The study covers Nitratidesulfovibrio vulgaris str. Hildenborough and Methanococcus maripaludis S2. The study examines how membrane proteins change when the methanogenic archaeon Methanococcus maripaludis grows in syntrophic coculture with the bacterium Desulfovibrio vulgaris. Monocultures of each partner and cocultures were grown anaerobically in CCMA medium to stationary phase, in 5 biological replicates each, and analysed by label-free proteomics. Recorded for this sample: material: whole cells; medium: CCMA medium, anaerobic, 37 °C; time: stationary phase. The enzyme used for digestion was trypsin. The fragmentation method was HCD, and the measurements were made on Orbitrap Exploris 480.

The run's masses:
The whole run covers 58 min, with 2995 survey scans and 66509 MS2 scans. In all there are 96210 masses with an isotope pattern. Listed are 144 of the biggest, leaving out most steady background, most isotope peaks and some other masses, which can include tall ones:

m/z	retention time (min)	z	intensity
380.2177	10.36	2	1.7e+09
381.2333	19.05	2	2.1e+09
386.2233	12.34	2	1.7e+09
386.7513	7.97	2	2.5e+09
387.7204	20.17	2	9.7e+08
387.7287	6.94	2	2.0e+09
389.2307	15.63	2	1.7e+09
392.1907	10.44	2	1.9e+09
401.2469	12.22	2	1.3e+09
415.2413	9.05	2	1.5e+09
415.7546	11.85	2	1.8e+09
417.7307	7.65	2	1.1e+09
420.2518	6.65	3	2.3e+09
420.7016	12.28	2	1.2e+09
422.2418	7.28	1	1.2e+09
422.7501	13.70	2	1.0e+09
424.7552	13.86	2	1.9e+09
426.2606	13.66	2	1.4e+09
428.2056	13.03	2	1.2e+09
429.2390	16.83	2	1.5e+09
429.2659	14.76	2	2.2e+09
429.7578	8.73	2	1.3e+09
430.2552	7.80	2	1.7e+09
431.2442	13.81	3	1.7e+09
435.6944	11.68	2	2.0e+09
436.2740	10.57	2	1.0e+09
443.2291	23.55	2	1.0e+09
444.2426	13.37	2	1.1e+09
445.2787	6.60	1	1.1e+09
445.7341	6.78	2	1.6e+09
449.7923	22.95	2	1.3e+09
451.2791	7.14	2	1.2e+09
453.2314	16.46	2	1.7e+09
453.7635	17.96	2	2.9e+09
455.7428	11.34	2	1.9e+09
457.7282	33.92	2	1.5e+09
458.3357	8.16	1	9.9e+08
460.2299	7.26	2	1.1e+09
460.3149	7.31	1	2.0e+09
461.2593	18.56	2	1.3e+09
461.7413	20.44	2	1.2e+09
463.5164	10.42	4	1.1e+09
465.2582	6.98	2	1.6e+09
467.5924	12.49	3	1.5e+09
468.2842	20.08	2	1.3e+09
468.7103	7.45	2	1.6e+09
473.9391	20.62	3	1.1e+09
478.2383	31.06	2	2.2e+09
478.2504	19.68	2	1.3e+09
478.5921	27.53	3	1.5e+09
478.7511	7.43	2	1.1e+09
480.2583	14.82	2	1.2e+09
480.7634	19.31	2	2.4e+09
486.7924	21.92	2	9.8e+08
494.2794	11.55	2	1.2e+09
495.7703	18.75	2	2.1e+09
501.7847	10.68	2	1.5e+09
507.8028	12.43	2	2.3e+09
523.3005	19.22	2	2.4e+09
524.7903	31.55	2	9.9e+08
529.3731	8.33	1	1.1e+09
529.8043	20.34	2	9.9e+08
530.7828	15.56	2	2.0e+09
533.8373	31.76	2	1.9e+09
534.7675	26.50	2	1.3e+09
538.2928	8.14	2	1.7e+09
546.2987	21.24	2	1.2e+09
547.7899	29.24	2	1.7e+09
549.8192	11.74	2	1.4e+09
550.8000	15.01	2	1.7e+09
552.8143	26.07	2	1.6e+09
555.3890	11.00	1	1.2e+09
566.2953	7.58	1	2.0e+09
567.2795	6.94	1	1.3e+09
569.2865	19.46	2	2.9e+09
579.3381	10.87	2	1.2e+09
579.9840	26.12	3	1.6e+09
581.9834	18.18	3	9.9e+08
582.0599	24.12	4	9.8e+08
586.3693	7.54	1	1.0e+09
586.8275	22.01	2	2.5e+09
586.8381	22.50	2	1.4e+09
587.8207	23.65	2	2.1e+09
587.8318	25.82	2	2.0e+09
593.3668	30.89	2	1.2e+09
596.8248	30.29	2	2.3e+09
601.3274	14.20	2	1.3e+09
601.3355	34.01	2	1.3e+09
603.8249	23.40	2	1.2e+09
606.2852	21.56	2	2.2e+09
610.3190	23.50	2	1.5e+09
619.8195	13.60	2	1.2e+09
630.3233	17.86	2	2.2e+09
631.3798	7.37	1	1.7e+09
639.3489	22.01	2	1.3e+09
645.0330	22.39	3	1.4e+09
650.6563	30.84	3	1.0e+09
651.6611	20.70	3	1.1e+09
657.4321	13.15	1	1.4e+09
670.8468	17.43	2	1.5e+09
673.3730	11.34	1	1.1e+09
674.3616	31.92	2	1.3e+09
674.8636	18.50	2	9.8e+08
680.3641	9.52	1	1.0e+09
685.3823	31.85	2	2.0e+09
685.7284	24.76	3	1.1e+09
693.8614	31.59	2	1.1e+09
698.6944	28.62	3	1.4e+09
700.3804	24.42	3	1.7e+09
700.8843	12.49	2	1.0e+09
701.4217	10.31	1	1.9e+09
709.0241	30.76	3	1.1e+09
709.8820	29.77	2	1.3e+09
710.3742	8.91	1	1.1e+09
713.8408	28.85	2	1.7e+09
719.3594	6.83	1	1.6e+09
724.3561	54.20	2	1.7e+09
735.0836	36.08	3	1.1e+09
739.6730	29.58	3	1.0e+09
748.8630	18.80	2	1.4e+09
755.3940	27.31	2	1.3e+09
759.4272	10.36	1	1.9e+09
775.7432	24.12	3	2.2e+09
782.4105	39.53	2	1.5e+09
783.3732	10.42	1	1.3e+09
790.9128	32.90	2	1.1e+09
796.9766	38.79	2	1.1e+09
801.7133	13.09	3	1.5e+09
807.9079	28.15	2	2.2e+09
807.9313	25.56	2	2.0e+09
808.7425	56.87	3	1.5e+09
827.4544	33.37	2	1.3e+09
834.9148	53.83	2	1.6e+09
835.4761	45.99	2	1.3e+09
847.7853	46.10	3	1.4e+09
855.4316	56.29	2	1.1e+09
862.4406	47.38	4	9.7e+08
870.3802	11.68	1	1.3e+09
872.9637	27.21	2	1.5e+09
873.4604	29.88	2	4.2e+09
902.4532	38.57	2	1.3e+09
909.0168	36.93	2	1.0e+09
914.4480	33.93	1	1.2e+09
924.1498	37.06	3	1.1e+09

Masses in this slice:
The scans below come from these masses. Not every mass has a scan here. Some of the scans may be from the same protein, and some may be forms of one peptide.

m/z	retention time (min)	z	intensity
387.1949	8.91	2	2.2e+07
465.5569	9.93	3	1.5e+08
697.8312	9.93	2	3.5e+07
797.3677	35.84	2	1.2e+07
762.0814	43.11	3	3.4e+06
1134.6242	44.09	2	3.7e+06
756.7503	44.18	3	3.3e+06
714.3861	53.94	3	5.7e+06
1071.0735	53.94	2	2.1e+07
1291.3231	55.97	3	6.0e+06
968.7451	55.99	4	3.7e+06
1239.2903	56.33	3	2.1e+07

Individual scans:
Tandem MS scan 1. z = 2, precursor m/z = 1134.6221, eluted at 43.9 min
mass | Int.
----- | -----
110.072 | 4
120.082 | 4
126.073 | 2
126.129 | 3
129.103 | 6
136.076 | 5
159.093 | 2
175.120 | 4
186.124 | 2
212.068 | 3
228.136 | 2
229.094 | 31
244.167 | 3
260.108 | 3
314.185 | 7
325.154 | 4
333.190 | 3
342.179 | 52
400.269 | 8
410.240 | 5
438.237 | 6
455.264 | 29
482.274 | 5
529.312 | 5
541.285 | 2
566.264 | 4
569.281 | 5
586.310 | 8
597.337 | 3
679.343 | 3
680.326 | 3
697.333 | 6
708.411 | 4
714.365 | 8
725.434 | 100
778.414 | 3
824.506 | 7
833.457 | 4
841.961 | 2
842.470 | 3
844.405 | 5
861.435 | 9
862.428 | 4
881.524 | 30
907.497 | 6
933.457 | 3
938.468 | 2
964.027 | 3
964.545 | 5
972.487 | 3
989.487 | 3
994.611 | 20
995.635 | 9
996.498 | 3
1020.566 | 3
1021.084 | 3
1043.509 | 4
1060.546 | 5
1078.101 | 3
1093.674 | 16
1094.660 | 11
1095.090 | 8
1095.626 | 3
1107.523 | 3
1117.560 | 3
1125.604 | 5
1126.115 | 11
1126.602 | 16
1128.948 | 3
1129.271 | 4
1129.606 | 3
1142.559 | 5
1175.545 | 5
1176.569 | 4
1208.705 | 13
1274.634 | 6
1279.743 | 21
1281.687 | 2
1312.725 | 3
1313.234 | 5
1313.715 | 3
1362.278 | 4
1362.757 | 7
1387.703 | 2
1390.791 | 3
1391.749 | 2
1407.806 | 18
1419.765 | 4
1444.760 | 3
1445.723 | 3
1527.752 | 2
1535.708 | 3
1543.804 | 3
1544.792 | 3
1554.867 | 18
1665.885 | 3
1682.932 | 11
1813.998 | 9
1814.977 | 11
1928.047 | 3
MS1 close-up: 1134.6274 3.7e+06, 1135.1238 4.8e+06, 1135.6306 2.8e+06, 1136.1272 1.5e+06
Best hit: NNLLMQFQADVLGVPVERPK
Estimated probability: 99%
Interpreted peaks: 244.167 = y2; 400.269 = y3; 529.312 = y4; 725.434 = y6; 824.506 = y7; 881.524 = y8; 994.611 = y9; 1093.674 = y10; 1208.705 = y11; 1279.743 = y12; 1407.806 = y13; 1554.867 = y14; 1682.932 = y15; 841.961 = y15 2+; 907.497 = y16 2+; 964.027 = y17 2+; 1020.566 = y18 2+; 229.094 = b2; 342.179 = b3; 455.264 = b4; 586.310 = b5; 714.365 = b6; 861.435 = b7; 989.487 = b8; 1175.545 = b10; 1274.634 = b11; 1387.703 = b12; 1543.804 = b14; 129.103 = y1-H2O; 708.411 = y6-NH3; 1390.791 = y13-NH3; 833.457 = y15-NH3 2+; 212.068 = b2-NH3; 325.154 = b3-NH3; 438.237 = b4-NH3; 569.281 = b5-NH3; 697.333 = b6-NH3; 844.405 = b7-NH3; 1043.509 = b9-NH3; 314.185 = a3; 1125.604 = parent-H2O 2+; 1126.115 = parent-NH3 2+; 228.136 = int(NL); 260.108 = int(MQ); 482.274 = int(PVER); 120.082 = Imm-F

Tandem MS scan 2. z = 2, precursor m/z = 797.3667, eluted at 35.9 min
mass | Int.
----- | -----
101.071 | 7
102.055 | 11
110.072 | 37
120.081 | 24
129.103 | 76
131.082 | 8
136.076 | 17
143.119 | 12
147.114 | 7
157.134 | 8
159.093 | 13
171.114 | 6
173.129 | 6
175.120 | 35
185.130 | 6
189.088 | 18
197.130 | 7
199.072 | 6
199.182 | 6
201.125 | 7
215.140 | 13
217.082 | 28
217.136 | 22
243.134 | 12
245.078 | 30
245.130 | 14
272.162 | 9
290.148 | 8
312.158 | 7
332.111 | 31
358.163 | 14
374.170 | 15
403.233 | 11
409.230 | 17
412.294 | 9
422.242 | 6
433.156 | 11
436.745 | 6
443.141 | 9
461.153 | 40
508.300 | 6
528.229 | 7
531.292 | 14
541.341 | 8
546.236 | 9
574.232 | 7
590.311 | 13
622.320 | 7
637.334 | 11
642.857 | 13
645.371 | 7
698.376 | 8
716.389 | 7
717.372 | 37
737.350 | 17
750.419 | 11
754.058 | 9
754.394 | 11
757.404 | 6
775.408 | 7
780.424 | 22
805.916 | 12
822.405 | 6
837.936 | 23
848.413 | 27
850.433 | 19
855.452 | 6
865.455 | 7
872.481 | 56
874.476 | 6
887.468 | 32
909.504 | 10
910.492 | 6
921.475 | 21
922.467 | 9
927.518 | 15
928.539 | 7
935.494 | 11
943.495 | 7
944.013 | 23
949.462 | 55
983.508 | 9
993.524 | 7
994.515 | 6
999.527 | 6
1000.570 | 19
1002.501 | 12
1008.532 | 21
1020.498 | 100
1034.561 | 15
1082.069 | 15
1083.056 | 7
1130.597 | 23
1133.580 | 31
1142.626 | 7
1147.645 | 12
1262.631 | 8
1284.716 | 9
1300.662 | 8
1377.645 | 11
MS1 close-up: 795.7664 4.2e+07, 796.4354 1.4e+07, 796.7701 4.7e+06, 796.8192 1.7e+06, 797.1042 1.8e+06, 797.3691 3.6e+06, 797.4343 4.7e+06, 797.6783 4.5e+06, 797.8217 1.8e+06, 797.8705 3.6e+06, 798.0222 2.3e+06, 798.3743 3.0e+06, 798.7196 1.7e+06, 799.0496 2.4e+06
Best hit: SEDEIATMWQLDR
Estimated probability: 99%
Interpreted peaks: 175.120 = y1; 290.148 = y2; 403.233 = y3; 531.292 = y4; 717.372 = y5; 848.413 = y6; 949.462 = y7; 1020.498 = y8; 1133.580 = y9; 1262.631 = y10; 1377.645 = y11; 217.082 = b2; 332.111 = b3; 461.153 = b4; 199.072 = b2-H2O; 443.141 = b4-H2O; 189.088 = a2; 433.156 = a4; 358.163 = int(DEI); 101.071 = Imm-Q; 102.055 = Imm-E; 159.093 = Imm-W
Likely also present: GLKIELDGTPFEIVDFQHFKPGKGGAMVR, 4+, precursor 797.43. Ions: 171.114 = b2; 412.294 = b4; 541.341 = b5; 590.311 = y6; 872.481 = y9; 927.518 = b9; 1147.645 = y11

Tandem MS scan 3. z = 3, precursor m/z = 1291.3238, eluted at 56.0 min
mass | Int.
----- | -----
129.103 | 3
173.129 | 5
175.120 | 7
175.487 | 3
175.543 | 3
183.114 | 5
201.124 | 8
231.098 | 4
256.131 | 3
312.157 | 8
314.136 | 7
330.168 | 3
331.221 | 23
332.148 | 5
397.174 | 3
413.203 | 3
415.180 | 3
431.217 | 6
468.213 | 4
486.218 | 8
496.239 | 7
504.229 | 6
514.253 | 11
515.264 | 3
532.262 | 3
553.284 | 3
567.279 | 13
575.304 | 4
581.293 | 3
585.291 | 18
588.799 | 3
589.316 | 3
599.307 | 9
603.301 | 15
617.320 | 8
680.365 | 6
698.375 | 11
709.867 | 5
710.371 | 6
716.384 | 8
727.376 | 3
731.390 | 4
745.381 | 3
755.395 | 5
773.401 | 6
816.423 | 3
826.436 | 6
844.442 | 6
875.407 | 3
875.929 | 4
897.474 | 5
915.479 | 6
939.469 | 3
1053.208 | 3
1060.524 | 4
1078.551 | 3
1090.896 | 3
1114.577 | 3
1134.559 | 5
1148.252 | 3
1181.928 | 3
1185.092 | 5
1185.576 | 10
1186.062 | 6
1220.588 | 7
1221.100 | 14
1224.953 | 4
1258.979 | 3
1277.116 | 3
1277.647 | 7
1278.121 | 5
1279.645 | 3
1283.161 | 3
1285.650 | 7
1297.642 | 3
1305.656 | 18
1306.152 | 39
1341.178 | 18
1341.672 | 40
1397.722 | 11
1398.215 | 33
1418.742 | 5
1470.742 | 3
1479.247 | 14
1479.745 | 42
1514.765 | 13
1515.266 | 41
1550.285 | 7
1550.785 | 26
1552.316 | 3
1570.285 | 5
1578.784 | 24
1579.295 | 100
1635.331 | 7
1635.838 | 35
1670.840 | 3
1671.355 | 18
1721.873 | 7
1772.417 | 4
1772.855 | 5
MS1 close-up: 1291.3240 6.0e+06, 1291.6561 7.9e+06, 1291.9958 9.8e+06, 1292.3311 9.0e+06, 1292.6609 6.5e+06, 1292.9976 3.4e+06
Best hit: VTETTALGAAYLAGLATGFWKSEDEIATMWQLDRR
Estimated probability: 99%
Interpreted peaks: 175.120 = y1; 331.221 = y2; 553.284 = y8 2+; 588.799 = y9 2+; 1418.742 = y11; 709.867 = y11 2+; 875.407 = y14 2+; 939.469 = y15 2+; 1134.559 = y18 2+; 1185.092 = y19 2+; 1220.588 = y20 2+; 1277.116 = y21 2+; 1305.656 = y22 2+; 1341.178 = y23 2+; 1397.722 = y24 2+; 1479.247 = y25 2+; 1514.765 = y26 2+; 1550.285 = y27 2+; 1578.784 = y28 2+; 1635.331 = y29 2+; 1670.840 = y30 2+; 201.124 = b2; 330.168 = b3; 431.217 = b4; 532.262 = b5; 603.301 = b6; 716.384 = b7; 773.401 = b8; 844.442 = b9; 915.479 = b10; 1078.551 = b11; 1470.742 = y25-NH3 2+; 1570.285 = y28-NH3 2+; 183.114 = b2-H2O; 312.157 = b3-H2O; 413.203 = b4-H2O; 514.253 = b5-H2O; 585.291 = b6-H2O; 698.375 = b7-H2O; 755.395 = b8-H2O; 826.436 = b9-H2O; 897.474 = b10-H2O; 1060.524 = b11-H2O; 173.129 = a2; 575.304 = a6; 1285.650 = parent-NH3 3+; 314.136 = int(TET-H2O); 332.148 = int(TET); 710.371 = y11 2+ M+1; 1306.152 = y22 2+ M+1; 1341.672 = y23 2+ M+1; 1398.215 = y24 2+ M+1; 1479.745 = y25 2+ M+1; 1515.266 = y26 2+ M+1

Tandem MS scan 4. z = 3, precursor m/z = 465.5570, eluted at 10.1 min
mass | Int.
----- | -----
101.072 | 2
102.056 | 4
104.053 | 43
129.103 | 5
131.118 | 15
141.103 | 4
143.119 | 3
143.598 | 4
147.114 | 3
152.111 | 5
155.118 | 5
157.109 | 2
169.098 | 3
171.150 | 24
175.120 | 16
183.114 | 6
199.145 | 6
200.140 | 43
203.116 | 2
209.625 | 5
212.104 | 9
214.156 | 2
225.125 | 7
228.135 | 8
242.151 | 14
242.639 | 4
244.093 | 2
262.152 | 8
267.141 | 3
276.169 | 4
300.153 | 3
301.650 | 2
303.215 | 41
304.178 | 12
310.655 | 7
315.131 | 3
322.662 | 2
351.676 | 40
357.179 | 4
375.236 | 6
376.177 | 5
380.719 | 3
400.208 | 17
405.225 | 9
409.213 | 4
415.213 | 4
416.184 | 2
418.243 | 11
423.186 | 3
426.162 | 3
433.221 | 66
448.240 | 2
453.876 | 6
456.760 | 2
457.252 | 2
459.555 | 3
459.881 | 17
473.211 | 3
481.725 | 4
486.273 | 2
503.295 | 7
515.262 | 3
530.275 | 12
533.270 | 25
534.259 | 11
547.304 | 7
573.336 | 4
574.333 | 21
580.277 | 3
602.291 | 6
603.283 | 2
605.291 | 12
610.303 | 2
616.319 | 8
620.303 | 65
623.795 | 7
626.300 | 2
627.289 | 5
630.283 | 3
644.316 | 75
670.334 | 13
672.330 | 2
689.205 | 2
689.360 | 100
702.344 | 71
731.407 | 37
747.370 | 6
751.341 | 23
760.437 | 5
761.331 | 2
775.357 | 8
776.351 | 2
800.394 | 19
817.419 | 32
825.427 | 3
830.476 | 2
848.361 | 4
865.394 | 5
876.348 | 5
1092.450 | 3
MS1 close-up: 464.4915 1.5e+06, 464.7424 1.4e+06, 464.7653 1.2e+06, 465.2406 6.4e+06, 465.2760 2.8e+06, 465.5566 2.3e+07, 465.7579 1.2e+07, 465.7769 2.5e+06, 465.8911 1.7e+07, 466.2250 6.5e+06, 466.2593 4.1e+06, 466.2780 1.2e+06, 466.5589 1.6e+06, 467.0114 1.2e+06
Best hit: RFEPNMSDDKR
Estimated probability: 99%
Interpreted peaks: 175.120 = y1; 303.215 = y2; 152.111 = y2 2+; 418.243 = y3; 209.625 = y3 2+; 533.270 = y4; 267.141 = y4 2+; 620.303 = y5; 310.655 = y5 2+; 751.341 = y6; 376.177 = y6 2+; 865.394 = y7; 481.725 = y8 2+; 304.178 = b2; 433.221 = b3; 530.275 = b4; 644.316 = b5; 322.662 = b5 2+; 775.357 = b6; 1092.450 = b9; 157.109 = y1-H2O; 143.598 = y2-NH3 2+; 515.262 = y4-H2O; 602.291 = y5-H2O; 301.650 = y5-H2O 2+; 848.361 = y7-NH3; 473.211 = y8-NH3 2+; 415.213 = b3-H2O; 626.300 = b5-H2O; 627.289 = b5-NH3; 423.186 = b7-NH3 2+; 405.225 = a3; 616.319 = a5; 459.555 = parent-H2O 3+; 459.881 = parent-NH3 3+; 212.104 = int(PN); 102.056 = Imm-E; 104.053 = Imm-M
Likely also present: IQDAQISR, 2+, precursor 465.76. Ions: 242.151 = b2; 262.152 = y2; 357.179 = b3; 375.236 = y3; 503.295 = y4; 574.333 = y5; 689.360 = y6; 817.419 = y7

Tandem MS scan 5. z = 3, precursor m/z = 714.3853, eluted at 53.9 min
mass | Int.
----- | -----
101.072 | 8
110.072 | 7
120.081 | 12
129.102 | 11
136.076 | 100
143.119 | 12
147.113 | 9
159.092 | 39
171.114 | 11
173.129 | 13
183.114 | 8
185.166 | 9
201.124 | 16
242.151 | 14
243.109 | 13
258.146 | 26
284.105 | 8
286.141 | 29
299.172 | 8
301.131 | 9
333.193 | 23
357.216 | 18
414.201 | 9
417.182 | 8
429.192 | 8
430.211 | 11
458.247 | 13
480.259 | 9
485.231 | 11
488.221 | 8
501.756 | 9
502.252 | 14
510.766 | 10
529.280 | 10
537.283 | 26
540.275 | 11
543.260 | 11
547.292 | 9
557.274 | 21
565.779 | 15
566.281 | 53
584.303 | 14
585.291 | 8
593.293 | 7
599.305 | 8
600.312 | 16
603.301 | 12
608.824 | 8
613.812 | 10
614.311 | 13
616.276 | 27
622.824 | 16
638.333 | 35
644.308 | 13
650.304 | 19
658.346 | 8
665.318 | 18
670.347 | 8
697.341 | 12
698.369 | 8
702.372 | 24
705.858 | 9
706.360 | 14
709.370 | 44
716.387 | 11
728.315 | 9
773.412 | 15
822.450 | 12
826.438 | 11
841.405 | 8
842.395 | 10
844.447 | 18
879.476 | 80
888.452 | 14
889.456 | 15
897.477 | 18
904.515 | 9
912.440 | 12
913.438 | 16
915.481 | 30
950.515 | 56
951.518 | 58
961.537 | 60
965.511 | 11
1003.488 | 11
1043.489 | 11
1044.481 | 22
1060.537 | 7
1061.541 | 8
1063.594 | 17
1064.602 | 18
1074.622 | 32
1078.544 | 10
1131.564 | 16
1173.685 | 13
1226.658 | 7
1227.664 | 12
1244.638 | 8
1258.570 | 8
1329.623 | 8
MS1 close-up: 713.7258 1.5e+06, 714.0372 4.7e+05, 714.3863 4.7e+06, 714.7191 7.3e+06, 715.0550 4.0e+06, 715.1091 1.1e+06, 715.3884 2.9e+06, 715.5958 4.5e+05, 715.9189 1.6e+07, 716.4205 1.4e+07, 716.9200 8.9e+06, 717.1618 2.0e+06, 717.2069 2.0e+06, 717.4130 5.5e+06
Against scan 3, this peptide measures about 1730.82 Da lighter. Recurring here: that scan's b2, b6, b7, b8, b9, b10 and b11.
Best hit: VTETTALGAAYLAGLATGFWK
Estimated probability: 99%
Interpreted peaks: 147.113 = y1; 333.193 = y2; 480.259 = y3; 537.283 = y4; 638.333 = y5; 709.370 = y6; 822.450 = y7; 879.476 = y8; 950.515 = y9; 1063.594 = y10; 1226.658 = y11; 201.124 = b2; 603.301 = b6; 716.387 = b7; 773.412 = b8; 844.447 = b9; 915.481 = b10; 1078.544 = b11; 129.102 = y1-H2O; 183.114 = b2-H2O; 585.291 = b6-H2O; 698.369 = b7-H2O; 826.438 = b9-H2O; 897.477 = b10-H2O; 1060.537 = b11-H2O; 173.129 = a2; 242.151 = int(ALG); 120.081 = Imm-F; 136.076 = Imm-Y; 159.092 = Imm-W; 951.518 = y9 M+1; 1061.541 = b11-H2O M+1; 1064.602 = y10 M+1

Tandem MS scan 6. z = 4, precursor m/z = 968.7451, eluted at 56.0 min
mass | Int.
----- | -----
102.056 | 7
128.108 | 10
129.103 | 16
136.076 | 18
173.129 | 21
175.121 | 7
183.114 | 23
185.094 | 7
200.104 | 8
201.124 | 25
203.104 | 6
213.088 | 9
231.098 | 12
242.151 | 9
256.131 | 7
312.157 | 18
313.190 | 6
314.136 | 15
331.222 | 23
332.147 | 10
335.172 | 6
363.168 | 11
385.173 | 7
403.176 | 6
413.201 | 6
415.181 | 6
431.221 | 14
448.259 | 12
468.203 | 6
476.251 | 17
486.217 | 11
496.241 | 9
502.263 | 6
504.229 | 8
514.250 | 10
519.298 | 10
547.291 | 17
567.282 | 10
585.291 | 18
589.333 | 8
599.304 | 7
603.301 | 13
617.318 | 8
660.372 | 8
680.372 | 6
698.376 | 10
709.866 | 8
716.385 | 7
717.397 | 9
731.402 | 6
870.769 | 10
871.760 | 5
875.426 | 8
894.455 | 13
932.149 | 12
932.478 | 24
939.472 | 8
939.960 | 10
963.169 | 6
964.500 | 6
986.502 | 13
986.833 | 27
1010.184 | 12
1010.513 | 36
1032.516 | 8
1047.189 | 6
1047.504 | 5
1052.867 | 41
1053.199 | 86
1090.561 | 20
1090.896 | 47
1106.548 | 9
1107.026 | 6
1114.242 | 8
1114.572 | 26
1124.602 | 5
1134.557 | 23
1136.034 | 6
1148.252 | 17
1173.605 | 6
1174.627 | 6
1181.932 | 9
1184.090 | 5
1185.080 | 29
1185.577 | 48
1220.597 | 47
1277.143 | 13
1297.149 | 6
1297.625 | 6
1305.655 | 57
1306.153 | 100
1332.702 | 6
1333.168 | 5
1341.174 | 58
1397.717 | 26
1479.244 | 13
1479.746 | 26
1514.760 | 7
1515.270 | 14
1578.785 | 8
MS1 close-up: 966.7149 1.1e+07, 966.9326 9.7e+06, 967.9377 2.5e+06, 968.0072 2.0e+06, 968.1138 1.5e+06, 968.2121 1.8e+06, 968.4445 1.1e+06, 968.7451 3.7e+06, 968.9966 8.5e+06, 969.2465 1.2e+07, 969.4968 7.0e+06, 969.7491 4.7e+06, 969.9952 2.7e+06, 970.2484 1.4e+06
Same neutral mass as scan 3, in a different charge state and at about the same time. Recurring here: scan 3's y20 2+, y21 2+, y22 2+, y23 2+, y24 2+, y25 2+, y26 2+ and y28 2+.
Best hit: VTETTALGAAYLAGLATGFWKSEDEIATMWQLDRR
Estimated probability: 99%
Interpreted peaks: 175.121 = y1; 331.222 = y2; 709.866 = y11 2+; 875.426 = y14 2+; 939.472 = y15 2+; 1032.516 = y16 2+; 1134.557 = y18 2+; 1185.080 = y19 2+; 1220.597 = y20 2+; 1277.143 = y21 2+; 1305.655 = y22 2+; 870.769 = y22 3+; 1341.174 = y23 2+; 894.455 = y23 3+; 1397.717 = y24 2+; 932.149 = y24 3+; 1479.244 = y25 2+; 986.502 = y25 3+; 1514.760 = y26 2+; 1010.184 = y26 3+; 1578.785 = y28 2+; 1052.867 = y28 3+; 1090.561 = y29 3+; 1114.242 = y30 3+; 201.124 = b2; 431.221 = b4; 603.301 = b6; 716.385 = b7; 1297.149 = y22-NH3 2+; 183.114 = b2-H2O; 312.157 = b3-H2O; 413.201 = b4-H2O; 514.250 = b5-H2O; 585.291 = b6-H2O; 698.376 = b7-H2O; 173.129 = a2; 964.500 = parent-NH3 4+; 185.094 = int(TT-H2O); 200.104 = int(GAA); 203.104 = int(TT); 213.088 = int(TE-H2O); 231.098 = int(TE); 242.151 = int(QL); 313.190 = int(ALGA); 314.136 = int(TET-H2O); 332.147 = int(TET); 363.168 = int(GAAY); 102.056 = Imm-E; 136.076 = Imm-Y; 932.478 = y24 3+ M+1; 986.833 = y25 3+ M+1; 1010.513 = y26 3+ M+1; 1053.199 = y28 3+ M+1; 1090.896 = y29 3+ M+1; 1114.572 = y30 3+ M+1; 1185.577 = y19 2+ M+1; 1306.153 = y22 2+ M+1; 1479.746 = y25 2+ M+1; 1515.270 = y26 2+ M+1

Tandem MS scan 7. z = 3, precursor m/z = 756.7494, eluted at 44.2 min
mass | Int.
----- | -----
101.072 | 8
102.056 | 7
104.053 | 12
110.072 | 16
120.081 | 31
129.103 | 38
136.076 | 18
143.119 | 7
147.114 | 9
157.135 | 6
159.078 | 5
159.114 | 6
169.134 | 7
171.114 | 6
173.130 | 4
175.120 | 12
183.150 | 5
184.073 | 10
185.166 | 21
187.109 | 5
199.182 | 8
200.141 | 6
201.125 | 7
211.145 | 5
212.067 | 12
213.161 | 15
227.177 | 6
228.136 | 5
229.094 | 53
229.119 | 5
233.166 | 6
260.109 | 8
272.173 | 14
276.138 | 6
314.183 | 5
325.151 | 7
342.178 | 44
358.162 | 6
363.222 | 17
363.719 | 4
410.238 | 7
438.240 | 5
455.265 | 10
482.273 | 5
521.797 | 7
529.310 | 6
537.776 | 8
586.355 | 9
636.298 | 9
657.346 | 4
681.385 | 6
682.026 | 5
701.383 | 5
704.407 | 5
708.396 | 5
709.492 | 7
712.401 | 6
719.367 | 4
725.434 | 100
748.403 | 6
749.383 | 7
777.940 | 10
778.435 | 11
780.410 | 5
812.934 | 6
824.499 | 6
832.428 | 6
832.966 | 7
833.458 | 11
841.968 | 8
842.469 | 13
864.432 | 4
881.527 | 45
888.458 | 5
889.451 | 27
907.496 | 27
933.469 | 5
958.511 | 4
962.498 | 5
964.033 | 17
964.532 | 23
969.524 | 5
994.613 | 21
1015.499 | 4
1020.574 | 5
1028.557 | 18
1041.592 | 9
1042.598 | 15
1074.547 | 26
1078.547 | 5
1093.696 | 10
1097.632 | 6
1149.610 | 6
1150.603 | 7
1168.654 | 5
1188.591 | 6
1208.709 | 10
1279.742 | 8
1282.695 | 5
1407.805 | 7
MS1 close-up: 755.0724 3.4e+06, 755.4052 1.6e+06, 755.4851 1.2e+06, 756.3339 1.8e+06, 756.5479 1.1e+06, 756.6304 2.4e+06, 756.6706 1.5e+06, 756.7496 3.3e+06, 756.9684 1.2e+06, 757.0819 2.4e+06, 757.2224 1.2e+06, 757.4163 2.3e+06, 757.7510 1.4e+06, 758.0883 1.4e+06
The same neutral mass as scan 1, in a different charge state and at about the same time. The peaks in common include that scan's y9, y11, y12, y13, y15 2+, y16 2+, y17 2+ and y18 2+.
Best hit: NNLLMQFQADVLGVPVERPK
Estimated probability: 99%
Interpreted peaks: 147.114 = y1; 529.310 = y4; 725.434 = y6; 363.222 = y6 2+; 824.499 = y7; 881.527 = y8; 994.613 = y9; 1208.709 = y11; 1279.742 = y12; 1407.805 = y13; 704.407 = y13 2+; 777.940 = y14 2+; 841.968 = y15 2+; 907.496 = y16 2+; 964.033 = y17 2+; 1020.574 = y18 2+; 229.094 = b2; 342.178 = b3; 455.265 = b4; 129.103 = y1-H2O; 832.966 = y15-H2O 2+; 833.458 = y15-NH3 2+; 212.067 = b2-NH3; 325.151 = b3-NH3; 438.240 = b4-NH3; 314.183 = a3; 143.119 = int(LG-CO); 171.114 = int(LG); 185.166 = int(VL-CO); 199.182 = int(LL-CO); 201.125 = int(VE-CO); 213.161 = int(VL); 227.177 = int(LL); 228.136 = int(NL); 229.119 = int(VE); 260.109 = int(MQ); 276.138 = int(QF); 482.273 = int(PVER); 101.072 = Imm-Q; 102.056 = Imm-E; 104.053 = Imm-M; 120.081 = Imm-F; 778.435 = y14 2+ M+1; 842.469 = y15 2+ M+1; 964.532 = y17 2+ M+1
Likely also present: KAAVILISDGEANVGMDPVTAAK, 3+, precursor 757.41. Ions: 200.141 = b2; 586.355 = y6; 701.383 = y7; 832.428 = y8; 889.451 = y9; 1097.632 = b11

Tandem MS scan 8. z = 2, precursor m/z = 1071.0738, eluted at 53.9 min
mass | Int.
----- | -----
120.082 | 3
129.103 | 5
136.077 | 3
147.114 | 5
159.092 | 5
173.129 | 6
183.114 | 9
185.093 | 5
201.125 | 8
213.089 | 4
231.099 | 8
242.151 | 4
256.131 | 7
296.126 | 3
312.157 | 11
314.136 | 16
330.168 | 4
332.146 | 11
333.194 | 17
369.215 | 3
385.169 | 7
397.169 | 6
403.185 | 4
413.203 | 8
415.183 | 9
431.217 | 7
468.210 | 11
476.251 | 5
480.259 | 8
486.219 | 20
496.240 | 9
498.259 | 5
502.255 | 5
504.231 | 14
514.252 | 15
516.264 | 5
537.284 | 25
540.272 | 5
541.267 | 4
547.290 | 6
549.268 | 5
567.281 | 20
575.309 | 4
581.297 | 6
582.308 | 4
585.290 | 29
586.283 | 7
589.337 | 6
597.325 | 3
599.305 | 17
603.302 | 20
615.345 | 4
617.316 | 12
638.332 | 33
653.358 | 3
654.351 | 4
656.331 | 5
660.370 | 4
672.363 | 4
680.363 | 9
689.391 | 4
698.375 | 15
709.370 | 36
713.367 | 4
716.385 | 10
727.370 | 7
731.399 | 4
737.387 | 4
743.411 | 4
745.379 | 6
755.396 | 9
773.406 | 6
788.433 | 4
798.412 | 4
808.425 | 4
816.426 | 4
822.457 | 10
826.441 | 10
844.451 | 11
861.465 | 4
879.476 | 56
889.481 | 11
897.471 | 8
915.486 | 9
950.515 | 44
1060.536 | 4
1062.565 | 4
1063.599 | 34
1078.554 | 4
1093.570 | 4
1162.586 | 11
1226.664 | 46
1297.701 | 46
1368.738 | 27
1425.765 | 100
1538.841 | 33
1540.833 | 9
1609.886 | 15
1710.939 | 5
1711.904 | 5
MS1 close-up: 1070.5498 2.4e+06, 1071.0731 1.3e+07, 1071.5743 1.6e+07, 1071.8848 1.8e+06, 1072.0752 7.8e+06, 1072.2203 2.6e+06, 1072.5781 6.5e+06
The same neutral mass as scan 5, at another charge and at about the same time. The peaks in common include scan 5's y4, y5, y6, y7, y8, y9, y10 and y11.
Best hit: VTETTALGAAYLAGLATGFWK
Estimated probability: 99%
Interpreted peaks: 147.114 = y1; 333.194 = y2; 480.259 = y3; 537.284 = y4; 638.332 = y5; 709.370 = y6; 822.457 = y7; 879.476 = y8; 950.515 = y9; 1063.599 = y10; 1226.664 = y11; 1297.701 = y12; 1368.738 = y13; 1425.765 = y14; 1538.841 = y15; 1609.886 = y16; 1710.939 = y17; 201.125 = b2; 330.168 = b3; 431.217 = b4; 603.302 = b6; 716.385 = b7; 773.406 = b8; 844.451 = b9; 915.486 = b10; 1078.554 = b11; 129.103 = y1-H2O; 861.465 = y8-H2O; 183.114 = b2-H2O; 312.157 = b3-H2O; 413.203 = b4-H2O; 514.252 = b5-H2O; 585.290 = b6-H2O; 698.375 = b7-H2O; 755.396 = b8-H2O; 826.441 = b9-H2O; 897.471 = b10-H2O; 1060.536 = b11-H2O; 173.129 = a2; 575.309 = a6; 1062.565 = parent-NH3 2+; 213.089 = int(TE-H2O); 231.099 = int(TE); 242.151 = int(ALG); 314.136 = int(TET-H2O); 332.146 = int(TET); 403.185 = int(ETTA); 120.082 = Imm-F; 136.077 = Imm-Y; 159.092 = Imm-W

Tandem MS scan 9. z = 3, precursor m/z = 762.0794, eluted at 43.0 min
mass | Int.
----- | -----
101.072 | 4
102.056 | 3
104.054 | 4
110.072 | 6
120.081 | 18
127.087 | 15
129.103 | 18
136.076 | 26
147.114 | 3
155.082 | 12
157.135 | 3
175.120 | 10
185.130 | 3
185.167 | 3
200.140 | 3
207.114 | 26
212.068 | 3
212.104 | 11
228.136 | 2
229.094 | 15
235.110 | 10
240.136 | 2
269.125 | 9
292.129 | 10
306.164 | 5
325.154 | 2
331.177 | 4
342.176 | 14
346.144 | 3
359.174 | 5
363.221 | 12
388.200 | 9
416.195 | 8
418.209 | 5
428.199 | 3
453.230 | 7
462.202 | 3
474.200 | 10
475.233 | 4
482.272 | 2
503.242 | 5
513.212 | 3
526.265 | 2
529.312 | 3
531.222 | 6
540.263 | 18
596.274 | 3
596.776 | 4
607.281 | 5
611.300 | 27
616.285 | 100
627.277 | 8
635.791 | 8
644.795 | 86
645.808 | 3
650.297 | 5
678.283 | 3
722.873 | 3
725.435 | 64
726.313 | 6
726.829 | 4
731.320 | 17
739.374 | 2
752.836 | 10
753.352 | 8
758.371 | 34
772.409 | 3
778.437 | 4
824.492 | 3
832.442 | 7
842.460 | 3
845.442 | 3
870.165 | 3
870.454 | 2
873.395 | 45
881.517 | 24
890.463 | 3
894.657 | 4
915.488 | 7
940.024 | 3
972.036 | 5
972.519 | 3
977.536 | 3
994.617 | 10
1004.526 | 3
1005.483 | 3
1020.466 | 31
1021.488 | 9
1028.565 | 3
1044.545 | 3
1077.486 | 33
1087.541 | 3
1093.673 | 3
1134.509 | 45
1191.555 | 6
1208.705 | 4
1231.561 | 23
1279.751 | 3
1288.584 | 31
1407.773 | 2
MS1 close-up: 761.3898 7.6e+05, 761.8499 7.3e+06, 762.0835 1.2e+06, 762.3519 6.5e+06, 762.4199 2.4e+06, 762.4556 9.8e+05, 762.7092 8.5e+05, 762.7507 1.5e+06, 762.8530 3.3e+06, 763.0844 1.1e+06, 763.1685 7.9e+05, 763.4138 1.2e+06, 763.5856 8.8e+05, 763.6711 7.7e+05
Relative to scan 1, this peptide measures about 15.99 Da heavier. Recurring here: that scan's y4, y6, y7, y8, y9, y10, y11 and y12. Shifted by that mass, divided by the ion's charge: that scan's b8 to 1005.483, b10 to 1191.555, y16 2+ to 915.488, y17 2+ to 972.036, y18 2+ to 1028.565.
Best hit: NNLLM(ox)QFQADVLGVPVERPK
Estimated probability: 99%
Interpreted peaks: 147.114 = y1; 529.312 = y4; 725.435 = y6; 363.221 = y6 2+; 824.492 = y7; 881.517 = y8; 994.617 = y9; 1093.673 = y10; 1208.705 = y11; 1279.751 = y12; 1407.773 = y13; 915.488 = y16 2+; 972.036 = y17 2+; 1028.565 = y18 2+; 229.094 = b2; 342.176 = b3; 1005.483 = b8; 1191.555 = b10; 129.103 = y1-H2O; 940.024 = y17-CH4SO 2+; 212.068 = b2-NH3; 325.154 = b3-NH3; 101.072 = Imm-Q; 102.056 = Imm-E; 104.054 = Imm-M; 120.081 = Imm-F
Likely also present: AYGPGGFDFASFMR, 2+, precursor 761.85. Ions: 175.120 = y1; 235.110 = b2; 292.129 = b3; 306.164 = y2; 453.230 = y3; 540.263 = y4; 611.300 = y5; 650.297 = b7; 758.371 = y6; 873.395 = y7; 1020.466 = y8; 1077.486 = y9; 1134.509 = y10; 1231.561 = y11; 1288.584 = y12

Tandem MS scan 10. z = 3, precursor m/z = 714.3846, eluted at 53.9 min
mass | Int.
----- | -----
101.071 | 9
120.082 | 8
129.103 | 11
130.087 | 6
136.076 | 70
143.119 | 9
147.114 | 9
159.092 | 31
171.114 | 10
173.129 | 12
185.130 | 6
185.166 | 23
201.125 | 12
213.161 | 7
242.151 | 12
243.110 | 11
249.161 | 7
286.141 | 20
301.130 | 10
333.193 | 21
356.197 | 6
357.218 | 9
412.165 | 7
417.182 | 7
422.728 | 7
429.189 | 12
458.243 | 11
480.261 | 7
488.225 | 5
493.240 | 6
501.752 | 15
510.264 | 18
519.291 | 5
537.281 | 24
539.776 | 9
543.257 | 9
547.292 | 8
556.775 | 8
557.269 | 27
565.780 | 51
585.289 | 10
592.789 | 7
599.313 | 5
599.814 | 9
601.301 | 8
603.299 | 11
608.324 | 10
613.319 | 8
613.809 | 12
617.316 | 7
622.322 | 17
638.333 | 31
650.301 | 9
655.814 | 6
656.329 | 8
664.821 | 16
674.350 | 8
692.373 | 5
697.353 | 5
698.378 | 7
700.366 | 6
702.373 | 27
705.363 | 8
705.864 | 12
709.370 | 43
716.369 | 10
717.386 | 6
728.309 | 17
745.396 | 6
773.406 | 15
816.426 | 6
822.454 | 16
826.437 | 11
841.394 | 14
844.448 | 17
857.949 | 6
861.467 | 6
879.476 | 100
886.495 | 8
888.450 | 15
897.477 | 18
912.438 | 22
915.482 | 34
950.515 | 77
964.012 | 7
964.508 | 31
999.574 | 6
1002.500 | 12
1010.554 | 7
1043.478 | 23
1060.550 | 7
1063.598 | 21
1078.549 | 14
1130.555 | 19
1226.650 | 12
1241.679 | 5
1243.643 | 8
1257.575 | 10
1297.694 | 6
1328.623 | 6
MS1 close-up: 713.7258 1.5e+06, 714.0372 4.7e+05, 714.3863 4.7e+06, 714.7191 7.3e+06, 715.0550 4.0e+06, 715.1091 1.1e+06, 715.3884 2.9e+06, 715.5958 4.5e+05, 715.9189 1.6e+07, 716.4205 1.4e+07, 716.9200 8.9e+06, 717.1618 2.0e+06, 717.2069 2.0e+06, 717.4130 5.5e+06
The same neutral mass as scan 8, in a different charge state and at about the same time. Shared peaks include scan 8's y5, y6, y7, y8, y9, y10, y11 and y12.
Best hit: VTETTALGAAYLAGLATGFWK
Estimated probability: 99%
Interpreted peaks: 147.114 = y1; 333.193 = y2; 480.261 = y3; 537.281 = y4; 638.333 = y5; 709.370 = y6; 822.454 = y7; 879.476 = y8; 950.515 = y9; 1063.598 = y10; 1226.650 = y11; 1297.694 = y12; 201.125 = b2; 603.299 = b6; 773.406 = b8; 844.448 = b9; 915.482 = b10; 1078.549 = b11; 129.103 = y1-H2O; 130.087 = y1-NH3; 861.467 = y8-H2O; 585.289 = b6-H2O; 698.378 = b7-H2O; 826.437 = b9-H2O; 897.477 = b10-H2O; 1060.550 = b11-H2O; 173.129 = a2; 143.119 = int(LG-CO); 171.114 = int(LG); 185.130 = int(AL); 242.151 = int(ALG); 120.082 = Imm-F; 136.076 = Imm-Y; 159.092 = Imm-W

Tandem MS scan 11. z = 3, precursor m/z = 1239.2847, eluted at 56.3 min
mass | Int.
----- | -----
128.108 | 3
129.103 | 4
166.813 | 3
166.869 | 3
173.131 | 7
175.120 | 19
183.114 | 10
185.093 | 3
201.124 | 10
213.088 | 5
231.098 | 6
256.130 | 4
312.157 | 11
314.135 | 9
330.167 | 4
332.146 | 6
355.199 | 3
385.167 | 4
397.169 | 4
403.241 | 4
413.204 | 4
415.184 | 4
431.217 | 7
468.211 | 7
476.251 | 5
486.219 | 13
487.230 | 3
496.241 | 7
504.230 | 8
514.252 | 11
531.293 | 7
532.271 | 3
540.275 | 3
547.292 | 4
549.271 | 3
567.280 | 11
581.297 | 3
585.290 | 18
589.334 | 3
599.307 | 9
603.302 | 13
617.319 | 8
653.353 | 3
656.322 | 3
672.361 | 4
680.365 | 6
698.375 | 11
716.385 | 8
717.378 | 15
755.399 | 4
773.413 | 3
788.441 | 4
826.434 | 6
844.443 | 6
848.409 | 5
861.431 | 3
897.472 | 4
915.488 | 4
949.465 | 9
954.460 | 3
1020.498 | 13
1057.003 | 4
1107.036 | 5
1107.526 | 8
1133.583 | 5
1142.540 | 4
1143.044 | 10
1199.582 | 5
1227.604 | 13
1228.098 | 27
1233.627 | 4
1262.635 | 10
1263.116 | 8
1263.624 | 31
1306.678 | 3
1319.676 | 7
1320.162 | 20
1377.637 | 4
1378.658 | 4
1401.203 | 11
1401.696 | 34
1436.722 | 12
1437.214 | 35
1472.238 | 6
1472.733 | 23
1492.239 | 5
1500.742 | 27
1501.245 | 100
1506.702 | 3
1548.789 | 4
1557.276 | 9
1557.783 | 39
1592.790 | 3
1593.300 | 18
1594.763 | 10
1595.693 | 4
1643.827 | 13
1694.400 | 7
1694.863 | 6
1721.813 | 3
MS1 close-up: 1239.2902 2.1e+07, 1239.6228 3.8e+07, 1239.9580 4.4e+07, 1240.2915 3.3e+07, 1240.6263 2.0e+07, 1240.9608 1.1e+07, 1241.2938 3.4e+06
Relative to scan 3, the neutral mass is about 156.12 Da lighter. Shared peaks include scan 3's b4, b5, b6, b7, b8, b9, b10 and y1. Moved by the same mass, divided by the ion's charge: that scan's y11 to 1262.635 (y10 here), y19 2+ to 1107.036 (y18 2+ here), y20 2+ to 1142.540 (y19 2+ here), y23 2+ to 1263.116 (y22 2+ here), y25 2+ to 1401.203 (y24 2+ here).
Best hit: VTETTALGAAYLAGLATGFWKSEDEIATMWQLDR
Estimated probability: 99%
Interpreted peaks: 175.120 = y1; 531.293 = y4; 717.378 = y5; 848.409 = y6; 949.465 = y7; 1020.498 = y8; 1133.583 = y9; 1262.635 = y10; 1377.637 = y11; 1506.702 = y12; 1721.813 = y14; 861.431 = y14 2+; 954.460 = y15 2+; 1107.036 = y18 2+; 1142.540 = y19 2+; 1263.116 = y22 2+; 1401.203 = y24 2+; 1436.722 = y25 2+; 1472.238 = y26 2+; 1500.742 = y27 2+; 1557.276 = y28 2+; 1592.790 = y29 2+; 201.124 = b2; 330.167 = b3; 431.217 = b4; 532.271 = b5; 603.302 = b6; 716.385 = b7; 773.413 = b8; 844.443 = b9; 915.488 = b10; 1319.676 = b14; 1227.604 = b24 2+; 1593.300 = b30 2+; 1492.239 = y27-NH3 2+; 1548.789 = y28-NH3 2+; 183.114 = b2-H2O; 312.157 = b3-H2O; 413.204 = b4-H2O; 514.252 = b5-H2O; 585.290 = b6-H2O; 698.375 = b7-H2O; 755.399 = b8-H2O; 826.434 = b9-H2O; 897.472 = b10-H2O; 173.131 = a2; 1233.627 = parent-NH3 3+; 213.088 = int(TE-H2O); 231.098 = int(TE); 314.135 = int(TET-H2O); 332.146 = int(TET); 1143.044 = y19 2+ M+1; 1228.098 = b24 2+ M+1; 1401.696 = y24 2+ M+1; 1437.214 = y25 2+ M+1

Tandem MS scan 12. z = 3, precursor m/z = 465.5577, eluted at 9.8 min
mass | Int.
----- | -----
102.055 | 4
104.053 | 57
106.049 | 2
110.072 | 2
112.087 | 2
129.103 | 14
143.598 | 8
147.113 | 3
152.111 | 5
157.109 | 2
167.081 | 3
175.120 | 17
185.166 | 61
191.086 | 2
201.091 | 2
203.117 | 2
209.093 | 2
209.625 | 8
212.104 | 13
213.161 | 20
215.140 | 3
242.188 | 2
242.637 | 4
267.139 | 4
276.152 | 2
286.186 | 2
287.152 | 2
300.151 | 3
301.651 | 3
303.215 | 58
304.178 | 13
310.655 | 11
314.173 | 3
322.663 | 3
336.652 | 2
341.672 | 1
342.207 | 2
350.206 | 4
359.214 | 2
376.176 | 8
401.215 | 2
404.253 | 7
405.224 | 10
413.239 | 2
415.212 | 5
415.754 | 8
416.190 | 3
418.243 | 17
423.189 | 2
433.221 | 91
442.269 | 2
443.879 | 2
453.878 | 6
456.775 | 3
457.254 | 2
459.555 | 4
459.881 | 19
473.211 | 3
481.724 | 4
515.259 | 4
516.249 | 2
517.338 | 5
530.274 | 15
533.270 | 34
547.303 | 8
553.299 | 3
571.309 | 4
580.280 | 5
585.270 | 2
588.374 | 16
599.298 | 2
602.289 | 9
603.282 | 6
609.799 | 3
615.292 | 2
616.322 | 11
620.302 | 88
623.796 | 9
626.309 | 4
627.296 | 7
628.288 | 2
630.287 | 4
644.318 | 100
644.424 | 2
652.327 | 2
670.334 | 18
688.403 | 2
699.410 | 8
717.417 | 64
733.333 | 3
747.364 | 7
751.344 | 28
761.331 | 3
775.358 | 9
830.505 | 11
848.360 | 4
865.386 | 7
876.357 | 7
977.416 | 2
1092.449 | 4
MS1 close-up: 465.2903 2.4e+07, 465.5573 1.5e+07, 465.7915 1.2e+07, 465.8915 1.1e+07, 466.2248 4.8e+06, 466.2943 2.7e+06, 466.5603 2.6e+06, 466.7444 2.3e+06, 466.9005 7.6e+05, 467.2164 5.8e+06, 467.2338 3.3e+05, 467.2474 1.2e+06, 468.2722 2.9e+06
Same precursor as scan 4 and at about the same time. Shared peaks include that scan's y4, y4 2+, y5, y5 2+, y6, y6 2+, y7 and y8 2+.
Best hit: RFEPNMSDDKR
Estimated probability: 99%
Interpreted peaks: 175.120 = y1; 303.215 = y2; 152.111 = y2 2+; 418.243 = y3; 209.625 = y3 2+; 533.270 = y4; 267.139 = y4 2+; 620.302 = y5; 310.655 = y5 2+; 751.344 = y6; 376.176 = y6 2+; 865.386 = y7; 481.724 = y8 2+; 304.178 = b2; 433.221 = b3; 530.274 = b4; 644.318 = b5; 322.663 = b5 2+; 775.358 = b6; 977.416 = b8; 1092.449 = b9; 157.109 = y1-H2O; 286.186 = y2-NH3; 143.598 = y2-NH3 2+; 401.215 = y3-NH3; 515.259 = y4-H2O; 516.249 = y4-NH3; 602.289 = y5-H2O; 603.282 = y5-NH3; 301.651 = y5-H2O 2+; 733.333 = y6-H2O; 848.360 = y7-NH3; 473.211 = y8-NH3 2+; 287.152 = b2-NH3; 415.212 = b3-H2O; 416.190 = b3-NH3; 626.309 = b5-H2O; 627.296 = b5-NH3; 423.189 = b7-NH3 2+; 405.224 = a3; 616.322 = a5; 747.364 = a6; 459.555 = parent-H2O 3+; 459.881 = parent-NH3 3+; 212.104 = int(PN); 102.055 = Imm-E; 104.053 = Imm-M; 112.087 = Imm-R-NH3
Likely also present: VIEAIKEK, 2+, precursor 465.29. Ions: 147.113 = y1; 213.161 = b2; 404.253 = y3; 413.239 = b4; 517.338 = y4; 588.374 = y5; 717.417 = y6; 830.505 = y7

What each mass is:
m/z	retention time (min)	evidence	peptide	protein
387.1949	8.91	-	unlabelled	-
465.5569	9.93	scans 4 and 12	RFEPNMSDDKR	glpK
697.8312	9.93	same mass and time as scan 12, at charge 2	RFEPNMSDDKR	glpK
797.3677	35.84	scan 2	SEDEIATMWQLDR	glpK
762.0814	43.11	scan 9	NNLLM(ox)QFQADVLGVPVERPK	glpK
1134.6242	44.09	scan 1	NNLLMQFQADVLGVPVERPK	glpK
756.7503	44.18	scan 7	NNLLMQFQADVLGVPVERPK	glpK
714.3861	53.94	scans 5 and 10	VTETTALGAAYLAGLATGFWK	glpK
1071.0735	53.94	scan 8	VTETTALGAAYLAGLATGFWK	glpK
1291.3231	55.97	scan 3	VTETTALGAAYLAGLATGFWKSEDEIATMWQLDRR	glpK
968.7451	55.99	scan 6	VTETTALGAAYLAGLATGFWKSEDEIATMWQLDRR	glpK
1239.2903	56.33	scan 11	VTETTALGAAYLAGLATGFWKSEDEIATMWQLDR	glpK

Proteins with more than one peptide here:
- Scans 1, 2, 3, 4, 5, 6, 7, 8, 9, 10, 11 and 12: 6 peptides of Glycerol kinase (glpK, Q726H4, Nitratidesulfovibrio vulgaris). These scans cover residues 413-477 of its 497 residues.